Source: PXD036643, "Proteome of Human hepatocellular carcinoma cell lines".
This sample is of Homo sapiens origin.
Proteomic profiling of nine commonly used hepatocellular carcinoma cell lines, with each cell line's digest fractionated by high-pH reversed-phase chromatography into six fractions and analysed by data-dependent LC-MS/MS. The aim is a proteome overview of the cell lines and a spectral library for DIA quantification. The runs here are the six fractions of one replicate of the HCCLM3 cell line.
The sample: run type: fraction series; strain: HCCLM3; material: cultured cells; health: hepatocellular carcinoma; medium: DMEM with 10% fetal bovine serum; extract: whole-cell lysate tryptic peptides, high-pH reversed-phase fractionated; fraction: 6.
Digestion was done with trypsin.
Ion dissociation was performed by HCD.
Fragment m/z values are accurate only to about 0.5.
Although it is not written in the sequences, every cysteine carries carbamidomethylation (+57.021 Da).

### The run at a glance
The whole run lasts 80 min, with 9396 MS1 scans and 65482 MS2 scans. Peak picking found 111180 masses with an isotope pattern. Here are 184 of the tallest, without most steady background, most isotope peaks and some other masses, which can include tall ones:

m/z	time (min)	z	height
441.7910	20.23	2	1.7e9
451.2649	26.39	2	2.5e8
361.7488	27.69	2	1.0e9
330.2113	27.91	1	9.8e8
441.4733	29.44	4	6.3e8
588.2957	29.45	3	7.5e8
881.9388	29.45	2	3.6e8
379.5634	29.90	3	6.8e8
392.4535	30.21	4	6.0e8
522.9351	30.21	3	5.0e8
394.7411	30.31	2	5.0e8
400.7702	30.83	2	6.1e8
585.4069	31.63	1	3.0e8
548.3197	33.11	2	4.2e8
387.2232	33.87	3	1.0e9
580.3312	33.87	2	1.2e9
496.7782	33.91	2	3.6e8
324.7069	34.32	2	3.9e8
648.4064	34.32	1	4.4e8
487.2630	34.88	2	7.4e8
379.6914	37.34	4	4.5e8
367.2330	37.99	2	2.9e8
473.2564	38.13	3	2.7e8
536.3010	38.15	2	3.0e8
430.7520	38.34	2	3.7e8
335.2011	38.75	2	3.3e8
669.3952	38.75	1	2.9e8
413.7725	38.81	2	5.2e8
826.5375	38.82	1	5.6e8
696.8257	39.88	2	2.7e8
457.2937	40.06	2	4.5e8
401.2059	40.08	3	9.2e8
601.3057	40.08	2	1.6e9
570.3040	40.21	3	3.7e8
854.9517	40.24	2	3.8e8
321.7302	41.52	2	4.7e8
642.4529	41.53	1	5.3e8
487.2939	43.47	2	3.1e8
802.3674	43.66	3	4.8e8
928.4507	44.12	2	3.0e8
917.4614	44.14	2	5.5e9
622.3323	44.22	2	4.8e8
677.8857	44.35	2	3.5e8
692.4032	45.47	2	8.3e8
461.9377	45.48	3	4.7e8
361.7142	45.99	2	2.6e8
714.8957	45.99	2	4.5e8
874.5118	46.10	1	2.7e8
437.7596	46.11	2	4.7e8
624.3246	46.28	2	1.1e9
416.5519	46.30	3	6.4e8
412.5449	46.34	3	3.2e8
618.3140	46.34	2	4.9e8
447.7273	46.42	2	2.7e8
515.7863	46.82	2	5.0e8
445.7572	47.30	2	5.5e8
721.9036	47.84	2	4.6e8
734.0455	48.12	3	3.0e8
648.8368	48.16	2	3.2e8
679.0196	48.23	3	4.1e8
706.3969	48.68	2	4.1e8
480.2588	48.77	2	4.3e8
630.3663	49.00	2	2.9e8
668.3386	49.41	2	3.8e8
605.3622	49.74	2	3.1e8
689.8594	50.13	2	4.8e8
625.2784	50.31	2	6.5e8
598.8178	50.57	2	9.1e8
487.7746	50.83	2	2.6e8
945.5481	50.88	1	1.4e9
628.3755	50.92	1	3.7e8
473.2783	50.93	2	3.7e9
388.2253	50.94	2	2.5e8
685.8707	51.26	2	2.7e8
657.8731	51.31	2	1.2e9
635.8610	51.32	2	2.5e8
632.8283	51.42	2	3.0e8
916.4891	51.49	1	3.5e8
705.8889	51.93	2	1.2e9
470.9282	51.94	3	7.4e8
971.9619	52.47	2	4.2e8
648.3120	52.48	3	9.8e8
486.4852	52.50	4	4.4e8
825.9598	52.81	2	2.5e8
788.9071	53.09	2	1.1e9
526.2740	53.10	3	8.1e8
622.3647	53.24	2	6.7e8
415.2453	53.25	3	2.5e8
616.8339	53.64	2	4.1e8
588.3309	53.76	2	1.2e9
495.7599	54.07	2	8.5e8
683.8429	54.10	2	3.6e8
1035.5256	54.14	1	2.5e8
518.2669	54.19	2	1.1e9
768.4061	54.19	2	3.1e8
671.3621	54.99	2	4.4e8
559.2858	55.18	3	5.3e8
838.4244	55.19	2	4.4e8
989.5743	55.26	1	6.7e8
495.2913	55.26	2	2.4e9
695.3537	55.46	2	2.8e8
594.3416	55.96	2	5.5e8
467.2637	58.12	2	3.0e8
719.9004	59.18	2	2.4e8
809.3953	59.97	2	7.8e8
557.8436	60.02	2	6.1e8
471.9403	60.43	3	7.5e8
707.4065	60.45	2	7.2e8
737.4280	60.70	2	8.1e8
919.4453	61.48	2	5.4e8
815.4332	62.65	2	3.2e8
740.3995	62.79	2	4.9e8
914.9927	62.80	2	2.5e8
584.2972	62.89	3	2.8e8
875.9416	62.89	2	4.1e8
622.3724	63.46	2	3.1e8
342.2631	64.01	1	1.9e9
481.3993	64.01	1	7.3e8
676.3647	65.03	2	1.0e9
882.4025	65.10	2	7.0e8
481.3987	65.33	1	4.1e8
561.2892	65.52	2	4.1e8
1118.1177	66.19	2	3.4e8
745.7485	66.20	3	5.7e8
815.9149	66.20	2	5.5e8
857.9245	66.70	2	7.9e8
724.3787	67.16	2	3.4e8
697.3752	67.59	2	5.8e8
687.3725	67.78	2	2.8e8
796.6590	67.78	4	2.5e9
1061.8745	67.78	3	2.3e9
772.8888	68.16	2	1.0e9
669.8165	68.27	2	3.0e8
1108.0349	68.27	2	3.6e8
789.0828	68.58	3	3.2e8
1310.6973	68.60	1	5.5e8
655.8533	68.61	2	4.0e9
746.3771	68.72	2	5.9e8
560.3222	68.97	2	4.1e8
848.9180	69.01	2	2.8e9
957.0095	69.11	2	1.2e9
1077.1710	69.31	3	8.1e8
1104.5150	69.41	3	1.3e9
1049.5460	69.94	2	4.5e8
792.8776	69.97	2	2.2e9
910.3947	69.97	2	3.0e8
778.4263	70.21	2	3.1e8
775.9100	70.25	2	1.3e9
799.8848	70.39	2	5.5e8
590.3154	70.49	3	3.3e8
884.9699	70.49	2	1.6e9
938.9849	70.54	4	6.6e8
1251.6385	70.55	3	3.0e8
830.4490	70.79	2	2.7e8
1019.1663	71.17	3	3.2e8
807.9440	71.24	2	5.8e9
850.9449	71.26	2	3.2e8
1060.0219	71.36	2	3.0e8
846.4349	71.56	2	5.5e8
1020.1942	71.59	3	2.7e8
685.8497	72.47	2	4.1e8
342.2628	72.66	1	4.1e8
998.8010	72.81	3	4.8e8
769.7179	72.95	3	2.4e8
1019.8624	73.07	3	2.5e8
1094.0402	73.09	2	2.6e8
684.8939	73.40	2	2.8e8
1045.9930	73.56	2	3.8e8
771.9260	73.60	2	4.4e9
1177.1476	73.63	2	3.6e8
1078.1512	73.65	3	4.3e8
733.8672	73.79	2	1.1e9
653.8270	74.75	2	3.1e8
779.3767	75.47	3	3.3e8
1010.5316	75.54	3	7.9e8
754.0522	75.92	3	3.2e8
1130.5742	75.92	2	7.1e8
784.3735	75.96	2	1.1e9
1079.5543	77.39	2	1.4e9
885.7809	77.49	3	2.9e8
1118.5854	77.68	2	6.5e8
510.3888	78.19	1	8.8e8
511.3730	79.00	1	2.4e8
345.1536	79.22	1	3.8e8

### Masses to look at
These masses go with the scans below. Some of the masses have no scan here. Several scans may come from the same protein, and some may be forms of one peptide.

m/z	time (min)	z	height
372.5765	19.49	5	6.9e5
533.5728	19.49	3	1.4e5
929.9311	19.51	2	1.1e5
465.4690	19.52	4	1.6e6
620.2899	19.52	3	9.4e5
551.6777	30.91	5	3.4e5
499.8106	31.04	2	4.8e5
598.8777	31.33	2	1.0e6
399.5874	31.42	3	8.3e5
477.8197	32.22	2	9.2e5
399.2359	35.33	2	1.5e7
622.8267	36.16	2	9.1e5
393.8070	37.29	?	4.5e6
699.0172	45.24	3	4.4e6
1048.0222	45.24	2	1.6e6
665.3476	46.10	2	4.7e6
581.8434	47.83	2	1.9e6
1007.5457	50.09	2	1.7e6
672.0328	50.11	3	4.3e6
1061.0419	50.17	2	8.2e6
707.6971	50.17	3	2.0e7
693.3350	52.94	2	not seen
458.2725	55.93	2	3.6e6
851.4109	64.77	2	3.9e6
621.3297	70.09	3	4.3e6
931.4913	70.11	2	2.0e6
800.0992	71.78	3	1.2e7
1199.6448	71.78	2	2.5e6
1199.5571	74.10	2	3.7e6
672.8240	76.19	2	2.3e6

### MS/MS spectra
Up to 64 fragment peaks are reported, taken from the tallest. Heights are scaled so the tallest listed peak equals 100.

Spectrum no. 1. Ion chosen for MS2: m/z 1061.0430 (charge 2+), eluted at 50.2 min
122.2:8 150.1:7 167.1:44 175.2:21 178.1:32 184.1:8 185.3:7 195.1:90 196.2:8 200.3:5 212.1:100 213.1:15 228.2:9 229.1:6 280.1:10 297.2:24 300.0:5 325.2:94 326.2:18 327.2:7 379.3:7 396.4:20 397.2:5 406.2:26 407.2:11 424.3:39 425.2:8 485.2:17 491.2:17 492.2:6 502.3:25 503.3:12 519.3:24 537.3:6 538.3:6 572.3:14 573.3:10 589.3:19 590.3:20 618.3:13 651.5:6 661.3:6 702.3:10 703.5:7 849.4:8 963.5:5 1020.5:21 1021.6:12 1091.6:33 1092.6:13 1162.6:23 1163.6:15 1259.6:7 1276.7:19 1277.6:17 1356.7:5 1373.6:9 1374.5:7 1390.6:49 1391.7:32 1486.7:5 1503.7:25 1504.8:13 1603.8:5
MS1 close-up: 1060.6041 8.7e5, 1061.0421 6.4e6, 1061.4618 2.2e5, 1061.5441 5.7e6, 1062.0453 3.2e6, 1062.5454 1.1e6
Labelled peaks: 175.2 (y_1 +R), 589.3 (y_5), 702.3 (y_6 +I), 849.4 (y_7 +F), 963.5 (y_8 +N), 1020.5 (y_9 +G), 1091.6 (y_10 +A), 1162.6 (y_11 +A), 1276.7 (y_12 +N), 1390.6 (y_13 +N), 1503.7 (y_14 +I), 195.1 (b_2 +GH), 406.2 (b_4 +PN), 519.3 (b_5 +I), 618.3 (b_6 +V), 485.2 (y_4-NH3), 572.3 (y_5-NH3), 537.3 (y_10-H2O++), 1259.6 (y_12-NH3), 1486.7 (y_14-NH3), 167.1 (a_2), 491.2 (a_5), 590.3 (a_6), 502.3 (y_4 or b_5-NH3), 1021.6 (y_9 isotope), 1092.6 (y_10 isotope), 1163.6 (y_11 isotope), 1277.6 (y_12 isotope), 1391.7 (y_13 isotope), 1504.8 (y_14 isotope)
Possible identities:
  GHPNIVINNAAGNFISPTER, almost certain

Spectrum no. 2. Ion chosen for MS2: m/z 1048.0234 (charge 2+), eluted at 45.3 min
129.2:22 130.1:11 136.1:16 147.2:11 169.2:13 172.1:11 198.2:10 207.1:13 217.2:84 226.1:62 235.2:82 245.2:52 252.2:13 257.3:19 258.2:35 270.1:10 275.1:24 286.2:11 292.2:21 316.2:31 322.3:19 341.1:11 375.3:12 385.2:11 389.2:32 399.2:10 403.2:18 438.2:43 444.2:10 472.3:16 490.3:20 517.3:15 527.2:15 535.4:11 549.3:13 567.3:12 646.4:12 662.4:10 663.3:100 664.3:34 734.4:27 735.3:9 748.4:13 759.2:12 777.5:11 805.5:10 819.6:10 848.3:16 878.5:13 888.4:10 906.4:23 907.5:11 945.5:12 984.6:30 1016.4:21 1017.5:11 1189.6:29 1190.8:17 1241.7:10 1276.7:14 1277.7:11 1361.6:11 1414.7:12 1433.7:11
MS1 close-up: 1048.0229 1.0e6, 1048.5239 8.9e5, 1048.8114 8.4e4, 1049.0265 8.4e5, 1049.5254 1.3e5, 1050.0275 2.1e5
Labelled peaks: 147.2 (y_1 +K), 275.1 (y_2 +Q), 438.2 (y_3 +Y), 663.3 (y_5 +PQ), 734.4 (y_6 +A), 805.5 (y_7 +A), 1189.6 (y_10 +PWT), 1276.7 (y_11 +S), 245.2 (b_2 +MI), 316.2 (b_3 +A), 1361.6 (b_13), 258.2 (y_2-NH3), 549.3 (y_4-NH3), 399.2 (b_4-H2O), 567.3 (b_6-H2O), 1414.7 (b_14-H2O), 217.2 (a_2), 389.2 (a_4), 878.5 (a_9), 888.4 (b_9-H2O or y_8-H2O), 906.4 (y_8 or b_9), 136.1 (immonium Y), 664.3 (y_5 isotope), 735.3 (y_6 isotope), 1190.8 (y_10 isotope), 1277.7 (y_11 isotope)
Possible identities:
  MIATPAPHSPWTAAPQYQK, almost certain

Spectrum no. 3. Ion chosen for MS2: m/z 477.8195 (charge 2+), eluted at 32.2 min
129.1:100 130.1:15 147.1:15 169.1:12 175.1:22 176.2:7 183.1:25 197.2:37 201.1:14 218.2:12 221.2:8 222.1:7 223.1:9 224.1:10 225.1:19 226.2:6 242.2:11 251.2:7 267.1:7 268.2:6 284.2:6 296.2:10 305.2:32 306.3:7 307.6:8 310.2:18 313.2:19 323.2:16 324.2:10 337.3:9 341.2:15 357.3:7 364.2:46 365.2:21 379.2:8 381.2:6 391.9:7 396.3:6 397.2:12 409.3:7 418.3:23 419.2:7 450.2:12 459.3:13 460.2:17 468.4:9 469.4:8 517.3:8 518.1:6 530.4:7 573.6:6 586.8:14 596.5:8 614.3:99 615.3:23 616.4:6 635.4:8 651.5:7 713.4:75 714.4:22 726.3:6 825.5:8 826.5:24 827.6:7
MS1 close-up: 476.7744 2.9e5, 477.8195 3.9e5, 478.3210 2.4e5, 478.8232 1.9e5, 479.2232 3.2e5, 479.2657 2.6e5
Labelled peaks: 147.1 (y_1 +K), 218.2 (y_2 +A), 305.2 (y_3 +S), 418.3 (y_4 +L), 517.3 (y_5 +V), 614.3 (y_6 +P), 713.4 (y_7 +V), 357.3 (y_7++), 826.5 (y_8 +L), 242.2 (b_2 +KL), 341.2 (b_3 +V), 129.1 (y_1-H2O), 201.1 (y_2-NH3), 224.1 (b_2-H2O), 225.1 (b_2-NH3), 323.2 (b_3-H2O), 313.2 (a_3), 419.2 (y_4 isotope), 615.3 (y_6 isotope), 714.4 (y_7 isotope), 827.6 (y_8 isotope)
Possible identities:
  KLVPVLSAK, almost certain

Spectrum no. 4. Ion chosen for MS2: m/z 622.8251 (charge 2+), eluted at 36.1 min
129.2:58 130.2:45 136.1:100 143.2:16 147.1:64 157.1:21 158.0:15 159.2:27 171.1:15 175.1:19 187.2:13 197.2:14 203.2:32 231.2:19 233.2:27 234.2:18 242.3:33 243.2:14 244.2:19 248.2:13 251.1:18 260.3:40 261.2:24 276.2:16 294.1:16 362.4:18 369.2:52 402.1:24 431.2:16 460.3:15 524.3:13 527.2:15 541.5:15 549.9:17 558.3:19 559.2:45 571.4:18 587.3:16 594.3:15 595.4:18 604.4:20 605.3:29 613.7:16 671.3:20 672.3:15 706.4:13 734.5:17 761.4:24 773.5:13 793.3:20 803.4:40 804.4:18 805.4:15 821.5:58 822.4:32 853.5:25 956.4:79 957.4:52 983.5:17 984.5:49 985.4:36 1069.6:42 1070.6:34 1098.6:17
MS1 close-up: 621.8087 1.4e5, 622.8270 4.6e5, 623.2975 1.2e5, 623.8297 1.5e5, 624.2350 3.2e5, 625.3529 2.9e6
Labelled peaks: 147.1 (y_1 +K), 260.3 (y_2 +L), 571.4 (b_5), 734.5 (b_6 +Y), 821.5 (b_7 +S), 984.5 (b_8 +Y), 242.3 (y_2-H2O), 803.4 (b_7-H2O), 129.2 (a_1), 613.7 (precursor-H2O++), 136.1 (immonium Y), 822.4 (b_7 isotope), 985.4 (b_8 isotope)
Possible identities:
  RPPGYYSYLK as its M+1 isotope, highly likely

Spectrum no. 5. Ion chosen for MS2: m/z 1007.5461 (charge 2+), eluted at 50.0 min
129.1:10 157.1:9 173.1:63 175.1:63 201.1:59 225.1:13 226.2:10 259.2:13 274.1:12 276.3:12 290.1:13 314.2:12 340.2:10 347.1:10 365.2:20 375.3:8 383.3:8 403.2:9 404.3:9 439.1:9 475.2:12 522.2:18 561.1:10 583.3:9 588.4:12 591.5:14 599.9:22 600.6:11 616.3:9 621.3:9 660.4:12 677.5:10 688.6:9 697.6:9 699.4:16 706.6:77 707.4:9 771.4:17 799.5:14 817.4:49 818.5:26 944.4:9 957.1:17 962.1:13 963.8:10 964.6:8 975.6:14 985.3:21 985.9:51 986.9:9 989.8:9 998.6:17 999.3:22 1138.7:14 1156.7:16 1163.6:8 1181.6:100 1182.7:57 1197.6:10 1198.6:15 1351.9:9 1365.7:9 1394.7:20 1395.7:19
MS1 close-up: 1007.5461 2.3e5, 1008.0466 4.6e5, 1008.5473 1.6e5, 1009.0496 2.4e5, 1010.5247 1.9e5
Labelled peaks: 175.1 (y_1 +R), 276.3 (y_2 +T), 375.3 (y_3 +V), 522.2 (y_4 +F), 621.3 (y_5 +V), 817.4 (y_7 +PV), 1198.6 (y_10 +PQR), 599.9 (y_10++), 706.6 (y_13++ +GGV), 957.1 (y_17++), 201.1 (b_2 +TV), 314.2 (b_3 +L), 660.4 (b_6 +CEG), 1197.6 (b_11), 157.1 (y_1-H2O), 259.2 (y_2-NH3), 799.5 (y_7-H2O), 1181.6 (y_10-NH3), 1394.7 (y_13-NH3), 173.1 (a_2), 998.6 (precursor-H2O++), 818.5 (y_7 isotope), 1182.7 (y_10-NH3 isotope), 1395.7 (y_13-NH3 isotope)
Possible identities:
  TVLCEGGVPQRPVVFVTR, almost certain

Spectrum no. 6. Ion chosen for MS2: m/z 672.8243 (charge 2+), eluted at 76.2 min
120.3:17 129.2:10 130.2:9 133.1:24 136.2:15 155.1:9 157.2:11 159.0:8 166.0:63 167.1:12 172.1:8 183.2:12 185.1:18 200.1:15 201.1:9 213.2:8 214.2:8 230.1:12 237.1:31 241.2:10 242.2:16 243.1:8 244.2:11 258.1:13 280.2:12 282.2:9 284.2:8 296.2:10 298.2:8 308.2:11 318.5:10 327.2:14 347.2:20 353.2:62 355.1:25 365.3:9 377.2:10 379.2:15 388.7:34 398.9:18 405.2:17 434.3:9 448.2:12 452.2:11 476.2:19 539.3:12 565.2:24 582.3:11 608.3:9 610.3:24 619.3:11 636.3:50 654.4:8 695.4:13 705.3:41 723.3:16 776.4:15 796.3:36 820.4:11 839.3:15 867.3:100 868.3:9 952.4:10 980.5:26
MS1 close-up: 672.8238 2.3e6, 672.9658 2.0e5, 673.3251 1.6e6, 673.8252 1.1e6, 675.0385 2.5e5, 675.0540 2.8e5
Labelled peaks: 166.0 (y_1 +F), 237.1 (y_2 +A), 365.3 (y_3 +Q), 258.1 (b_2 +CP), 355.1 (b_3 +P), 452.2 (b_4 +P), 565.2 (b_5 +L), 636.3 (b_6 +A), 796.3 (b_7 +C), 867.3 (b_8 +A), 980.5 (b_9 +L), 347.2 (y_3-H2O), 133.1 (a_1), 230.1 (a_2), 608.3 (a_6), 868.3 (b_8 isotope)
Possible identities:
  CPPPLACALQAF, almost certain

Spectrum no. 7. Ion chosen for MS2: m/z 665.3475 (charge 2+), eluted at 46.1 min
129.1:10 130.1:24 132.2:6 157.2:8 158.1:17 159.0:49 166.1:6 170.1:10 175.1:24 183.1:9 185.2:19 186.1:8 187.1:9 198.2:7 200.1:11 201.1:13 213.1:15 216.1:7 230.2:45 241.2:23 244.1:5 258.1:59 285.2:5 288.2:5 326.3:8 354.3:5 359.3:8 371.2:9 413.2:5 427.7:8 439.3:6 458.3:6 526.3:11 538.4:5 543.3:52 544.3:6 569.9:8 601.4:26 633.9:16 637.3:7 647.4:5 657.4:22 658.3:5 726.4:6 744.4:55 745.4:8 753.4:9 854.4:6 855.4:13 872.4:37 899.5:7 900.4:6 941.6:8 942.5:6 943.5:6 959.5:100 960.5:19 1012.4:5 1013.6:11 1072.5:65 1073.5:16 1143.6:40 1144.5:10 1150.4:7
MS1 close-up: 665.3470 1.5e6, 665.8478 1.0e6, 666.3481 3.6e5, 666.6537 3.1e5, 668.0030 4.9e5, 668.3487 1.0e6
Labelled peaks: 175.1 (y_1 +R), 288.2 (y_2 +L), 359.3 (y_3 +A), 543.3 (y_5 +PS), 657.4 (y_6 +N), 744.4 (y_7 +S), 872.4 (y_8 +Q), 959.5 (y_9 +S), 1072.5 (y_10 +L), 1143.6 (y_11 +A), 258.1 (b_2 +WA), 371.2 (b_3 +L), 458.3 (b_4 +S), 157.2 (y_1-H2O), 158.1 (y_1-NH3), 526.3 (y_5-NH3), 726.4 (y_7-H2O), 854.4 (y_8-H2O), 855.4 (y_8-NH3), 230.2 (a_2), 544.3 (y_5 isotope), 658.3 (y_6 isotope), 745.4 (y_7 isotope), 960.5 (y_9 isotope), 1073.5 (y_10 isotope), 1144.5 (y_11 isotope)
Possible identities:
  WALSQSNPSALR, almost certain

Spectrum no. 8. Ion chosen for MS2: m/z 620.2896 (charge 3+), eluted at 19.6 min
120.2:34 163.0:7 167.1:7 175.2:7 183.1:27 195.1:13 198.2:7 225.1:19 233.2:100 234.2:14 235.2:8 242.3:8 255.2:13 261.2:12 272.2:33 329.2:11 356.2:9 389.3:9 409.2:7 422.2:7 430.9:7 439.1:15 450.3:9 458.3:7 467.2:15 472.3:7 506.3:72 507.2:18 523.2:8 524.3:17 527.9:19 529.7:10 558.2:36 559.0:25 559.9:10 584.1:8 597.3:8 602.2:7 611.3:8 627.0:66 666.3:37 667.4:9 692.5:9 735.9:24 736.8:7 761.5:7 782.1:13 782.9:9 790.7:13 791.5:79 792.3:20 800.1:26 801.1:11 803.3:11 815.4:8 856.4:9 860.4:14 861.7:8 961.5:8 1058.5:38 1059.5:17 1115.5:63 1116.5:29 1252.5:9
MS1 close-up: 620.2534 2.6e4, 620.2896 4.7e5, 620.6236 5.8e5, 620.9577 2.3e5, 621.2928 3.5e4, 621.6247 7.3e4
Labelled peaks: 175.2 (y_1 +R), 272.2 (y_2 +P), 409.2 (y_3 +H), 506.3 (y_4 +P), 666.3 (y_5 +C), 803.3 (y_6 +H), 860.4 (y_7 +G), 430.9 (y_7++), 961.5 (y_8 +T), 1058.5 (y_9 +P), 529.7 (y_9++), 1115.5 (y_10 +G), 558.2 (y_10++), 1252.5 (y_11 +H), 627.0 (y_11++), 692.5 (y_12++ +M), 735.9 (y_13++ +S), 800.1 (y_14++ +Q), 856.4 (y_15++ +I), 261.2 (b_2 +FI), 389.3 (b_3 +Q), 195.1 (b_3++), 597.3 (b_11++), 255.2 (y_2-NH3), 472.3 (y_8-H2O++), 458.3 (b_4-H2O), 233.2 (a_2), 120.2 (immonium F), 507.2 (y_4 isotope), 667.4 (y_5 isotope), 1059.5 (y_9 isotope), 1116.5 (y_10 isotope)
Possible identities:
  FIQSMHGPTGHCPHPR, almost certain

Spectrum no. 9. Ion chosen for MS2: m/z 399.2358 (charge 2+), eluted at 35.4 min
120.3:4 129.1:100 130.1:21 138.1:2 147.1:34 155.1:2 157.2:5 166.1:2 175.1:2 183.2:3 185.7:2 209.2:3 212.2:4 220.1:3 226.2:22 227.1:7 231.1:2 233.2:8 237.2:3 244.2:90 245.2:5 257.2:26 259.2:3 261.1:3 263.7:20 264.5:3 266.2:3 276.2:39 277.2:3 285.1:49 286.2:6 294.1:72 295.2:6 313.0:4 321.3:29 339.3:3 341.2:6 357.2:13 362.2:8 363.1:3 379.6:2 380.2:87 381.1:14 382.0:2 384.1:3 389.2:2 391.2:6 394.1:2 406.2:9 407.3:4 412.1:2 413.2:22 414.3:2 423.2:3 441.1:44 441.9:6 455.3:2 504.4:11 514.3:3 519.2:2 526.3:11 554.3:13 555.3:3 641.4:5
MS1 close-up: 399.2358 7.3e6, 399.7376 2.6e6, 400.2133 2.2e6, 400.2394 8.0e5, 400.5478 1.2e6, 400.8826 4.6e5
Labelled peaks: 147.1 (y_1 +K), 244.2 (y_2 +P), 357.2 (y_3 +L), 504.4 (y_4 +F), 641.4 (y_5 +H), 321.3 (y_5++), 157.2 (b_2 +GV), 294.1 (b_3 +H), 441.1 (b_4 +F), 554.3 (b_5 +L), 226.2 (y_2-H2O), 276.2 (b_3-H2O), 423.2 (b_4-H2O), 129.1 (a_2), 266.2 (a_3), 413.2 (a_4), 526.3 (a_5), 555.3 (b_5 isotope)
Possible identities:
  GVHFLPK, almost certain

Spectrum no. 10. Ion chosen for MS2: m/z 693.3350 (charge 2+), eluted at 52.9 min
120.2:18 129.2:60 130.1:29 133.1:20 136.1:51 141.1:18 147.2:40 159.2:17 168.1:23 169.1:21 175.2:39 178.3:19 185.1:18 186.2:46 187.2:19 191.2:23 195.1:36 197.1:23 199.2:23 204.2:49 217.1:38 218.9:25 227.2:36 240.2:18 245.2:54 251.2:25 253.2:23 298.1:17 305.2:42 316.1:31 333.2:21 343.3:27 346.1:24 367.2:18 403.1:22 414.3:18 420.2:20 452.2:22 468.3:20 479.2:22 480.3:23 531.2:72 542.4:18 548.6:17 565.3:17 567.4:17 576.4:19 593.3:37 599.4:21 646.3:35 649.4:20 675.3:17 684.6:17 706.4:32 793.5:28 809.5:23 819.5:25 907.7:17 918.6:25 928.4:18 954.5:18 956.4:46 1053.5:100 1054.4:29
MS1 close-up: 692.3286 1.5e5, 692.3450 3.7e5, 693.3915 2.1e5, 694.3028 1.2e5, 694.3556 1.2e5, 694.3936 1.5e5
Labelled peaks: 175.2 (y_1 +R), 403.1 (y_3 +PM), 531.2 (y_4 +K), 646.3 (y_5 +D), 809.5 (y_6 +Y), 956.4 (y_7 +F), 1053.5 (y_8 +P), 186.2 (b_2 +QG), 333.2 (b_3 +F), 168.1 (b_2-H2O), 316.1 (b_3-NH3), 305.2 (a_3), 684.6 (precursor-H2O++), 136.1 (immonium Y), 1054.4 (y_8 isotope)
Possible identities:
  QGFPFYDKPMR, almost certain

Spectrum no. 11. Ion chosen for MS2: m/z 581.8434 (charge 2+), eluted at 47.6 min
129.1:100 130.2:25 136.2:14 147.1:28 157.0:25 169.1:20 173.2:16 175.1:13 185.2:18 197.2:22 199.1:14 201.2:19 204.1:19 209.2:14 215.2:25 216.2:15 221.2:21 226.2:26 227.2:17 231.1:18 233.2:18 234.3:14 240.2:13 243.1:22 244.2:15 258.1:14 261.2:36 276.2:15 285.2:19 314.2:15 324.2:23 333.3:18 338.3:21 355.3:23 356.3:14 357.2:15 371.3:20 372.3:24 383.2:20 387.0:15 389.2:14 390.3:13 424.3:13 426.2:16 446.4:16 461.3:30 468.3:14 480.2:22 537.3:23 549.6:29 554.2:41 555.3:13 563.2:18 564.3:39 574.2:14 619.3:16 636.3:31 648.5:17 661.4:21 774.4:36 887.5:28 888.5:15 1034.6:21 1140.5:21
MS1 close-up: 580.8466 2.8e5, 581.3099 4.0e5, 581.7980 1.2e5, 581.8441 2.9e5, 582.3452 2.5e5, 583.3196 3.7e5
Labelled peaks: 147.1 (y_1 +K), 261.2 (y_2 +N), 461.3 (y_4 +AE), 574.2 (y_5 +L), 661.4 (y_6 +S), 774.4 (y_7 +L), 887.5 (y_8 +L), 1034.6 (y_9 +F), 276.2 (b_2 +KF), 389.2 (b_3 +L), 129.1 (y_1-H2O), 243.1 (y_2-H2O), 258.1 (b_2-H2O), 371.3 (b_3-H2O), 372.3 (b_3-NH3), 888.5 (y_8 isotope)
Possible identities:
  KFLLSLAENK, almost certain

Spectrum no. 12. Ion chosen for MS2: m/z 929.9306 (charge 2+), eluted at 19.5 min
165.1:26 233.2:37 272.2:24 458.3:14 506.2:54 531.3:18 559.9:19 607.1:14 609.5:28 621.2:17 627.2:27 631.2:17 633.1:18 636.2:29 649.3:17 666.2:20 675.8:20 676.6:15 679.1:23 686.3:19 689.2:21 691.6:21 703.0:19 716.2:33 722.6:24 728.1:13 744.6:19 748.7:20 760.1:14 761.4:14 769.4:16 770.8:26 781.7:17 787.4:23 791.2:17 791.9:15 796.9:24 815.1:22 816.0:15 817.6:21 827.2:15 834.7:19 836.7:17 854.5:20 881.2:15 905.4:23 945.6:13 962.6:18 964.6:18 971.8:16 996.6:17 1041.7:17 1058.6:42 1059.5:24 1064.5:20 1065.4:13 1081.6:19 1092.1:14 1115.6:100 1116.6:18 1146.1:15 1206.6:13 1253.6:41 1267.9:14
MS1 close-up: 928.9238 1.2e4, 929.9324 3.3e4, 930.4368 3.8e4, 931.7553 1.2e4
The same neutral mass as scan 8, in a different charge state and at about the same time. The peaks in common include scan 8's y_2, y_4, y_5, y_9 and y_10.
Labelled peaks: 272.2 (y_2 +PR), 506.2 (y_4 +PH), 666.2 (y_5 +C), 1058.6 (y_9), 1115.6 (y_10 +G), 607.1 (b_5), 744.6 (b_6 +H), 649.3 (y_5-NH3), 458.3 (b_4-H2O), 233.2 (a_2), 1059.5 (y_9 isotope), 1116.6 (y_10 isotope)
Possible identities:
  FIQSMHGPTGHCPHPR, highly likely

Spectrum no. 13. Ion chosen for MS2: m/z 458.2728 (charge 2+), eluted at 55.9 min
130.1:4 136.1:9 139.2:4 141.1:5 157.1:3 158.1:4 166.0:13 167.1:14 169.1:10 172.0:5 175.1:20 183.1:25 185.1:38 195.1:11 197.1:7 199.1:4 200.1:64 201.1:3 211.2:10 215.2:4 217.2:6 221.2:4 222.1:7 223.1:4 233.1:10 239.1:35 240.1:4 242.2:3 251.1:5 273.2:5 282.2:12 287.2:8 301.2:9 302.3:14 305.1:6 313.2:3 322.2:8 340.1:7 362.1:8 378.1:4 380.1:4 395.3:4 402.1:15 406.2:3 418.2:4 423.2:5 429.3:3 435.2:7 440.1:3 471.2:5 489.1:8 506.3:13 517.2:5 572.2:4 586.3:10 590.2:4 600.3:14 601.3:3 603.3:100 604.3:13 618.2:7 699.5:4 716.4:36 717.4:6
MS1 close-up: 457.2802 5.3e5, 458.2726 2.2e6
Labelled peaks: 175.1 (y_1 +R), 322.2 (y_2 +F), 435.2 (y_3 +L), 506.3 (y_4 +A), 603.3 (y_5 +P), 302.3 (y_5++), 716.4 (y_6 +L), 200.1 (b_2 +AQ), 313.2 (b_3 +L), 157.1 (y_1-H2O), 158.1 (y_1-NH3), 305.1 (y_2-NH3), 418.2 (y_3-NH3), 586.3 (y_5-NH3), 183.1 (b_2-NH3), 172.0 (a_2), 604.3 (y_5 isotope), 717.4 (y_6 isotope)
Possible identities:
  AQLPALFR, almost certain

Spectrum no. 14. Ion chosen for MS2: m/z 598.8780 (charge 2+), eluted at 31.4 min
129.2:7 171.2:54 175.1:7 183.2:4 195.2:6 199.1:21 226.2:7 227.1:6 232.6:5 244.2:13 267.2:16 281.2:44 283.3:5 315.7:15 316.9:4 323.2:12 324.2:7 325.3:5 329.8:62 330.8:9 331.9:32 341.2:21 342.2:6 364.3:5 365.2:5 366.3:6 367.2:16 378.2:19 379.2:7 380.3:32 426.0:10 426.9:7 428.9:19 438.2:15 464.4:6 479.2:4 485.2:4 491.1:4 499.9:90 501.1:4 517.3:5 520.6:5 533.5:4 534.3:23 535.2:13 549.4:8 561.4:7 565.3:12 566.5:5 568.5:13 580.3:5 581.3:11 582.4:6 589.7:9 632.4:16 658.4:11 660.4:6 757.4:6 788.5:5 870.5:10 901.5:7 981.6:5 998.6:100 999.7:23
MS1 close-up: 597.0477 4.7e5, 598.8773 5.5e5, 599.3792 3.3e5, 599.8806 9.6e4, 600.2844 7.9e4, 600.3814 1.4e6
Labelled peaks: 244.2 (y_2 +PK), 341.2 (y_3 +P), 438.2 (y_4 +P), 632.4 (y_6 +PP), 788.5 (y_7 +R), 901.5 (y_8 +L), 998.6 (y_9 +P), 499.9 (y_9++), 549.4 (y_10++ +V), 199.1 (b_2 +VV), 565.3 (b_5 +PLR), 331.9 (b_6++ +P), 380.3 (b_7++ +P), 428.9 (b_8++ +P), 226.2 (y_2-H2O), 323.2 (y_3-H2O), 981.6 (y_9-NH3), 171.2 (a_2), 589.7 (precursor-H2O++), 566.5 (b_5 isotope), 999.7 (y_9 isotope)
Possible identities:
  VVPLRPPPPPK, almost certain

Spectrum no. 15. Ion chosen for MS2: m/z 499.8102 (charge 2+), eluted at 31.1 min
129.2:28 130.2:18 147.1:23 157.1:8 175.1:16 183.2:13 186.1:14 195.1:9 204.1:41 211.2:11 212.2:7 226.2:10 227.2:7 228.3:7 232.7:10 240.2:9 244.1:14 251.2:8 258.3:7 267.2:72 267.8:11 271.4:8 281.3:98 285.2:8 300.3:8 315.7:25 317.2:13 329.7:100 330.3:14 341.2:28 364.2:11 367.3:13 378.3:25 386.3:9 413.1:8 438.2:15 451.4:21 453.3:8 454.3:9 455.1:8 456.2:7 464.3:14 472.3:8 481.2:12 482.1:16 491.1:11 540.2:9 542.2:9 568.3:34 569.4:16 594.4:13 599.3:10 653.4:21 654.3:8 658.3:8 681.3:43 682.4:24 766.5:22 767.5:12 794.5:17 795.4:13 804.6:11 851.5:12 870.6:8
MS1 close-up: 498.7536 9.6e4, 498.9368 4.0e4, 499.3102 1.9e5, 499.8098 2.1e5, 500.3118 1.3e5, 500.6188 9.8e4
Compared with scan 14, this peptide measures about 198.14 Da lighter. Shared peaks include that scan's y_2, y_3 and y_4. Moved by the same mass, divided by the ion's charge: that scan's b_5 to 367.3 (b_3 here), b_7++ to 281.3 (b_5++ here), b_8++ to 329.7 (b_6++ here).
Labelled peaks: 147.1 (y_1 +K), 244.1 (y_2 +P), 341.2 (y_3 +P), 438.2 (y_4 +P), 451.4 (y_8++), 211.2 (b_2 +PL), 367.3 (b_3 +R), 464.3 (b_4 +P), 281.3 (b_5++ +P), 658.3 (b_6 +P), 329.7 (b_6++), 183.2 (a_2), 491.1 (precursor-H2O++)
Possible identities:
  PLRPPPPPK, almost certain

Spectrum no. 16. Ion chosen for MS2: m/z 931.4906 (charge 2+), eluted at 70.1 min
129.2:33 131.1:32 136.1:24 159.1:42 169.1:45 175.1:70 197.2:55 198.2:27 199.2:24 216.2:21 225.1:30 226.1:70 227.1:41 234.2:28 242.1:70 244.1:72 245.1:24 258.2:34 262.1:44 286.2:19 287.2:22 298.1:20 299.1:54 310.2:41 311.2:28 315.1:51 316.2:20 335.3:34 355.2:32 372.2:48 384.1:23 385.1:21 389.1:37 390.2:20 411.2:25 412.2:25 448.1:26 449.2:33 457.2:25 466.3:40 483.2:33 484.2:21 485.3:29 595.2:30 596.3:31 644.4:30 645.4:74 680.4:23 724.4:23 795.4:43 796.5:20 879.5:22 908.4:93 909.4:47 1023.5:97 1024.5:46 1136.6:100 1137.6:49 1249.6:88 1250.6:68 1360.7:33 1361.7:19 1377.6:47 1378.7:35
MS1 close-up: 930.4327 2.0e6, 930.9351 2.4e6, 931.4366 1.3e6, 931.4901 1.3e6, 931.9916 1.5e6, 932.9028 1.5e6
Labelled peaks: 175.1 (y_1 +R), 466.3 (y_3 +YK), 724.4 (y_5 +EE), 795.4 (y_6 +A), 908.4 (y_7 +L), 1023.5 (y_8 +D), 1136.6 (y_9 +I), 1249.6 (y_10 +L), 1377.6 (y_11 +Q), 242.1 (b_2 +LQ), 299.1 (b_3 +G), 485.3 (b_4 +W), 286.2 (y_2-NH3), 680.4 (y_11-H2O++), 225.1 (b_2-NH3), 596.3 (b_5-NH3), 457.2 (a_4), 595.2 (y_4 or b_5-H2O), 136.1 (immonium Y), 159.1 (immonium W), 796.5 (y_6 isotope), 909.4 (y_7 isotope), 1024.5 (y_8 isotope), 1137.6 (y_9 isotope), 1250.6 (y_10 isotope), 1378.7 (y_11 isotope)
Possible identities:
  LQGWQLIDLAEEYKR, almost certain

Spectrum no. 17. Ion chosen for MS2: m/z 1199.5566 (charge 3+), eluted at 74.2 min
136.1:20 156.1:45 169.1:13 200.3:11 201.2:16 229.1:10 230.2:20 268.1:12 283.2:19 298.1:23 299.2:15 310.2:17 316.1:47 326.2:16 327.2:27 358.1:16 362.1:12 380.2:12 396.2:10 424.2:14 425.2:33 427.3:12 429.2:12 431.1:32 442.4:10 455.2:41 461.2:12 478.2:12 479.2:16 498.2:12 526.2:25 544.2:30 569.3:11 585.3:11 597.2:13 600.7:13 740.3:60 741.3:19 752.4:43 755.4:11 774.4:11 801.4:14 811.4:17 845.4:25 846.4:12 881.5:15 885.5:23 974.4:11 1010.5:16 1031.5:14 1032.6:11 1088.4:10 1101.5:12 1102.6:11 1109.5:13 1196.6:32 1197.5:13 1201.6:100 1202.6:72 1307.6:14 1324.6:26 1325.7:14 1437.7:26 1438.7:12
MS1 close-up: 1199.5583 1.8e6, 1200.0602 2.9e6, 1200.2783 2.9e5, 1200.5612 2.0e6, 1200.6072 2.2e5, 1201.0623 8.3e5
Labelled peaks: no ion series assigned
Possible identities: no confident match

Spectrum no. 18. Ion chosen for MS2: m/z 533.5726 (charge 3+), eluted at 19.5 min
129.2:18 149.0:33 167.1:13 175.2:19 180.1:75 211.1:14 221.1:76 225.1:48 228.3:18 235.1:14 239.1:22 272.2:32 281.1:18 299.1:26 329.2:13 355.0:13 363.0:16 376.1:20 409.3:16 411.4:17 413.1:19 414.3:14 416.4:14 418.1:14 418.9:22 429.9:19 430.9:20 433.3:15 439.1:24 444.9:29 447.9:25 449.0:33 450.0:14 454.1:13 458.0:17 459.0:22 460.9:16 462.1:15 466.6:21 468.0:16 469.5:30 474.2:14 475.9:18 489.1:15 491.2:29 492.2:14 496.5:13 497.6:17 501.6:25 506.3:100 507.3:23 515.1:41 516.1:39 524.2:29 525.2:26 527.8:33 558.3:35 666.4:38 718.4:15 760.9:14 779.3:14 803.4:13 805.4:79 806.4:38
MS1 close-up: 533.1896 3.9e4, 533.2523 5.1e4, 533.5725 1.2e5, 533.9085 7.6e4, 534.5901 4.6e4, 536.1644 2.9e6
Relative to scan 12, the neutral mass is about 260.15 Da lighter. The two peak together, so the shorter may have broken off the longer in the ion source. Recurring here: scan 12's y_2, y_4 and y_5.
Labelled peaks: 175.2 (y_1 +R), 272.2 (y_2 +P), 409.3 (y_3 +H), 506.3 (y_4 +P), 666.4 (y_5 +C), 803.4 (y_6 +H), 430.9 (y_7++ +G), 558.3 (y_10++ +GPT), 329.2 (b_3-H2O), 524.2 (b_5-NH3), 527.8 (precursor-H2O+++), 507.3 (y_4 isotope)
Possible identities:
  QSMHGPTGHCPHPR, almost certain

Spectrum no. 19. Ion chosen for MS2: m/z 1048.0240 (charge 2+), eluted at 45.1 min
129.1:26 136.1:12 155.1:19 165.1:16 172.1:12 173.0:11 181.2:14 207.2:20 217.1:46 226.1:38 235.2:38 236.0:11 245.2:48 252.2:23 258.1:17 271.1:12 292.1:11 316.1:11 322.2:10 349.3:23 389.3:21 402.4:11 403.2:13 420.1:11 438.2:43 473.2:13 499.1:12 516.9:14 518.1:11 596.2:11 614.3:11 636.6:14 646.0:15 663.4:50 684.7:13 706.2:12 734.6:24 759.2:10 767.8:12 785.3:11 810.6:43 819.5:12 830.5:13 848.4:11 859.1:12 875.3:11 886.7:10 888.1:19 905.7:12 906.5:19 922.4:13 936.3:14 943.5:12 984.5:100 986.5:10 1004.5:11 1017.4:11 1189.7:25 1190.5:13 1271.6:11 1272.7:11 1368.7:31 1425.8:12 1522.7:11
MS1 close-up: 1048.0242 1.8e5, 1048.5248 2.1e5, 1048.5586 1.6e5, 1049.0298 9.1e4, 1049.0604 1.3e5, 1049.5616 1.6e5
Same precursor as scan 2 and at about the same time. Recurring here: that scan's b_2, b_3, y_3, y_5 and y_6.
Labelled peaks: 438.2 (y_3 +YQK), 663.4 (y_5 +PQ), 734.6 (y_6 +A), 245.2 (b_2 +MI), 316.1 (b_3 +A), 819.5 (b_8), 646.0 (b_12++), 1272.7 (b_12-H2O), 217.1 (a_2), 389.3 (a_4), 906.5 (y_8 or b_9), 1189.7 (y_10 or b_11), 136.1 (immonium Y)
Possible identities:
  MIATPAPHSPWTAAPQYQK, almost certain

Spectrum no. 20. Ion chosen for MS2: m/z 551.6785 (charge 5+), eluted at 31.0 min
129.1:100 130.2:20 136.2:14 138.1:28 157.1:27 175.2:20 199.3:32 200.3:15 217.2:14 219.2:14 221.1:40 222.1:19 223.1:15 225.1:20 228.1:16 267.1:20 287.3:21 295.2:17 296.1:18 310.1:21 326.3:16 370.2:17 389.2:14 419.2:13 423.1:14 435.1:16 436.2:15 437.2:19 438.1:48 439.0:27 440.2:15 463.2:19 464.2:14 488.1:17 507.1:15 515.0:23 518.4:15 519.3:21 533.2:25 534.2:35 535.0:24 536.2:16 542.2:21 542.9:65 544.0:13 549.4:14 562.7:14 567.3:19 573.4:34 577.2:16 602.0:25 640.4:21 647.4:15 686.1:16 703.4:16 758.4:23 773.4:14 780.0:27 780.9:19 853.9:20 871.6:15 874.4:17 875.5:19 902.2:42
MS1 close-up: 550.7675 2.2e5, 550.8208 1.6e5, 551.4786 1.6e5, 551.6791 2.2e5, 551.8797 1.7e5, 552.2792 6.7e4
Labelled peaks: no ion series assigned
Possible identities: not identified

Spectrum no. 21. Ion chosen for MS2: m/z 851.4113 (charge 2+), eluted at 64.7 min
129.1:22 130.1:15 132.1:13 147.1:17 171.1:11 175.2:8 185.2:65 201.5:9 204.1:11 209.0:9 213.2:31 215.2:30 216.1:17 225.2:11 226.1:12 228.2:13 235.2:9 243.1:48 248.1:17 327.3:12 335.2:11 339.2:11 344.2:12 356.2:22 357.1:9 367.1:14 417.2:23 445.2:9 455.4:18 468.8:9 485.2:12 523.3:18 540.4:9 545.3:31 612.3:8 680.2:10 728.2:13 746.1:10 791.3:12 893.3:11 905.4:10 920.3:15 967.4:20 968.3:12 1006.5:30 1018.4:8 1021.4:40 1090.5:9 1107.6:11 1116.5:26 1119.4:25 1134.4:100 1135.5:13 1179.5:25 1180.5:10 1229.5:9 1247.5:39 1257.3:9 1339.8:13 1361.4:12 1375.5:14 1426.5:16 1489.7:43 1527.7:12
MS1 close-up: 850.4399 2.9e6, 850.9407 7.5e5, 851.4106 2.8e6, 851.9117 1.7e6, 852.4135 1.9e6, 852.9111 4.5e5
Labelled peaks: 147.1 (y_1 +K), 248.1 (y_2 +T), 335.2 (y_3 +S), 523.3 (y_5 +GM), 791.3 (y_7 +MD(+21.98)), 920.3 (y_8 +E), 1021.4 (y_9 +T), 1134.4 (y_10 +L), 1247.5 (y_11 +I), 1375.5 (y_12 +Q), 1489.7 (y_13 +N), 213.2 (b_2 +VI), 327.3 (b_3 +N), 455.4 (b_4 +Q), 1179.5 (b_10), 129.1 (y_1-H2O), 1116.5 (y_10-H2O), 1229.5 (y_11-H2O), 185.2 (a_2), 540.4 (a_5), 1527.7 (a_14), 1135.5 (y_10 isotope), 1180.5 (b_10 isotope)
Possible identities:
  VINQILTEMDGMSTK and a sodium ion in place of a proton (+21.982 Da), position not fixed by the fragments, highly likely

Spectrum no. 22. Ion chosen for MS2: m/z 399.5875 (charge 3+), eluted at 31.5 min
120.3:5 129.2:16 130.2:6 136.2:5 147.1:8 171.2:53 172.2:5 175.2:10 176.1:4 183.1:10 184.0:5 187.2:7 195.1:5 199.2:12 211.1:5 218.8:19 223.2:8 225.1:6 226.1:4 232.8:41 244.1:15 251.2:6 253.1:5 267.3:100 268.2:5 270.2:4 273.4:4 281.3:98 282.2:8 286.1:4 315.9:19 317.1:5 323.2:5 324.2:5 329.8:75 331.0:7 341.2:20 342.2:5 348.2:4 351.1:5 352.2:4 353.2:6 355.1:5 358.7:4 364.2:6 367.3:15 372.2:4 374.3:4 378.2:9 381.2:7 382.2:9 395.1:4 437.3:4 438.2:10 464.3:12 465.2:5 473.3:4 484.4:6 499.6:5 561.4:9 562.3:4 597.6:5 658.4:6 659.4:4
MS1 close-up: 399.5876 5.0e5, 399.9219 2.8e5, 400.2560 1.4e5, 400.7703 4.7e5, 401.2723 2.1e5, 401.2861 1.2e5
The same neutral mass as scan 14, in a different charge state and at about the same time. Recurring here: scan 14's b_2, y_2, y_3 and y_4.
Labelled peaks: 147.1 (y_1 +K), 244.1 (y_2 +P), 341.2 (y_3 +P), 438.2 (y_4 +P), 199.2 (b_2 +VV), 129.2 (y_1-H2O), 324.2 (y_3-NH3), 171.2 (a_2 or y_3++)
Possible identities:
  VVPLRPPPPPK, highly likely

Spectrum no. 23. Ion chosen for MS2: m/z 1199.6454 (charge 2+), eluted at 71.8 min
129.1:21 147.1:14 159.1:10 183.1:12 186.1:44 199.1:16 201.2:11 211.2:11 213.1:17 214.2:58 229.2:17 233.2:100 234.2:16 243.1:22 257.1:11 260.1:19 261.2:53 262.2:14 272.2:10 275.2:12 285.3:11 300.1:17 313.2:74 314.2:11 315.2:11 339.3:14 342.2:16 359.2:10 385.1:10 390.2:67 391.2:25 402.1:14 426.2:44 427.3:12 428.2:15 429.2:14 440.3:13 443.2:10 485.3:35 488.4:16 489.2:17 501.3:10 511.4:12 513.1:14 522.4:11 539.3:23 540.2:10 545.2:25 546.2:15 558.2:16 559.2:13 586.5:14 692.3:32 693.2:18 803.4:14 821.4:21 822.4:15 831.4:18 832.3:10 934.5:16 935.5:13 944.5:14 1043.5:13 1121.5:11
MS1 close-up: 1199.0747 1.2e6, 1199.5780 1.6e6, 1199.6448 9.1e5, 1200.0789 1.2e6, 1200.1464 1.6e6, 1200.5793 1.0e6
Labelled peaks: 147.1 (y_1 +K), 275.2 (y_2 +K), 485.3 (y_4 +PL), 831.4 (y_8), 944.5 (y_9 +L), 1043.5 (y_10 +V), 214.2 (b_2 +NV), 313.2 (b_3 +V), 426.2 (b_4 +L), 539.3 (b_5 +L), 257.1 (y_2-H2O), 186.1 (a_2), 511.4 (a_5), 427.3 (b_4 isotope), 540.2 (b_5 isotope), 832.3 (y_8 isotope)
Possible identities:
  NVVLLLTDDQDEVLGGMTPLKK, almost certain

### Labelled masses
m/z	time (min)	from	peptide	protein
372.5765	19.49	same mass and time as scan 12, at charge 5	FIQSMHGPTGHCPHPR	CMIP
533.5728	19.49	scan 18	QSMHGPTGHCPHPR	CMIP
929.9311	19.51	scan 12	FIQSMHGPTGHCPHPR	CMIP
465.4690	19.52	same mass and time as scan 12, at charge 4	FIQSMHGPTGHCPHPR	CMIP
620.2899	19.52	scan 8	FIQSMHGPTGHCPHPR	CMIP
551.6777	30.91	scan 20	unknown	-
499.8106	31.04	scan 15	PLRPPPPPK	CEMIP2
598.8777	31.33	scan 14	VVPLRPPPPPK	CEMIP2
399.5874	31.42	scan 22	VVPLRPPPPPK	CEMIP2
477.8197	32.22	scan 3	KLVPVLSAK	TALDO1
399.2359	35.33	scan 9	GVHFLPK	AHCY
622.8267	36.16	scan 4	RPPGYYSYLK as its M+1 isotope	-
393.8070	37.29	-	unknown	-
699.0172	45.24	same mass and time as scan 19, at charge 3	MIATPAPHSPWTAAPQYQK	GNS
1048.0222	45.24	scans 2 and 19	MIATPAPHSPWTAAPQYQK	GNS
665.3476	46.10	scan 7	WALSQSNPSALR	VCP
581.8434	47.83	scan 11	KFLLSLAENK	CMIP
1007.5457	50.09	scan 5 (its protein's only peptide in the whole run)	TVLCEGGVPQRPVVFVTR	APAF1 (rests on one peptide)
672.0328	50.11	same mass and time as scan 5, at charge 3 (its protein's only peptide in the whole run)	TVLCEGGVPQRPVVFVTR	APAF1 (rests on one peptide)
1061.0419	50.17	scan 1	GHPNIVINNAAGNFISPTER	DECR1
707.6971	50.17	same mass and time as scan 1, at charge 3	GHPNIVINNAAGNFISPTER	DECR1
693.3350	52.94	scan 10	QGFPFYDKPMR	SNRPA
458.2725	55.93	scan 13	AQLPALFR	PELP1
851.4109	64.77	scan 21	VINQILTEMDGMSTK with a sodium ion in place of a proton (+21.982 Da) (unlocalised)	VCP
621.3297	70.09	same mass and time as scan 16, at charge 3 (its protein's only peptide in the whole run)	LQGWQLIDLAEEYKR	MTMR6 (rests on one peptide)
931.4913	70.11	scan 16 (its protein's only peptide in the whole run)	LQGWQLIDLAEEYKR	MTMR6 (rests on one peptide)
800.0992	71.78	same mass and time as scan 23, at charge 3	NVVLLLTDDQDEVLGGMTPLKK	GNS
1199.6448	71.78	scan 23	NVVLLLTDDQDEVLGGMTPLKK	GNS
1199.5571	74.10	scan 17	unknown	-
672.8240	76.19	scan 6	CPPPLACALQAF	PELP1

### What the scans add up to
- Scans 2, 19 and 23: 2 peptides of N-acetylglucosamine-6-sulfatase (GNS, P15586). These scans cover residues 48-69 and 228-246 of its 552 residues.
- Scans 6 and 13: 2 peptides of Proline-, glutamic acid- and leucine-rich protein 1 (PELP1, Q8IZL8). These scans cover residues 163-170 and 594-605 of its 1130 residues.
- Scans 7 and 21: 2 peptides of Transitional endoplasmic reticulum ATPase (VCP, P55072). These scans cover residues 454-465 and 600-614 of its 806 residues.
- Scans 8, 11, 12 and 18: 3 peptides of C-Maf-inducing protein (CMIP, Q8IY22). These scans cover residues 307-322 and 559-568 of its 773 residues.
- Scans 14, 15 and 22: 2 peptides of Cell surface hyaluronidase CEMIP2 (CEMIP2, Q9UHN6). These scans cover residues 32-42 of its 1383 residues.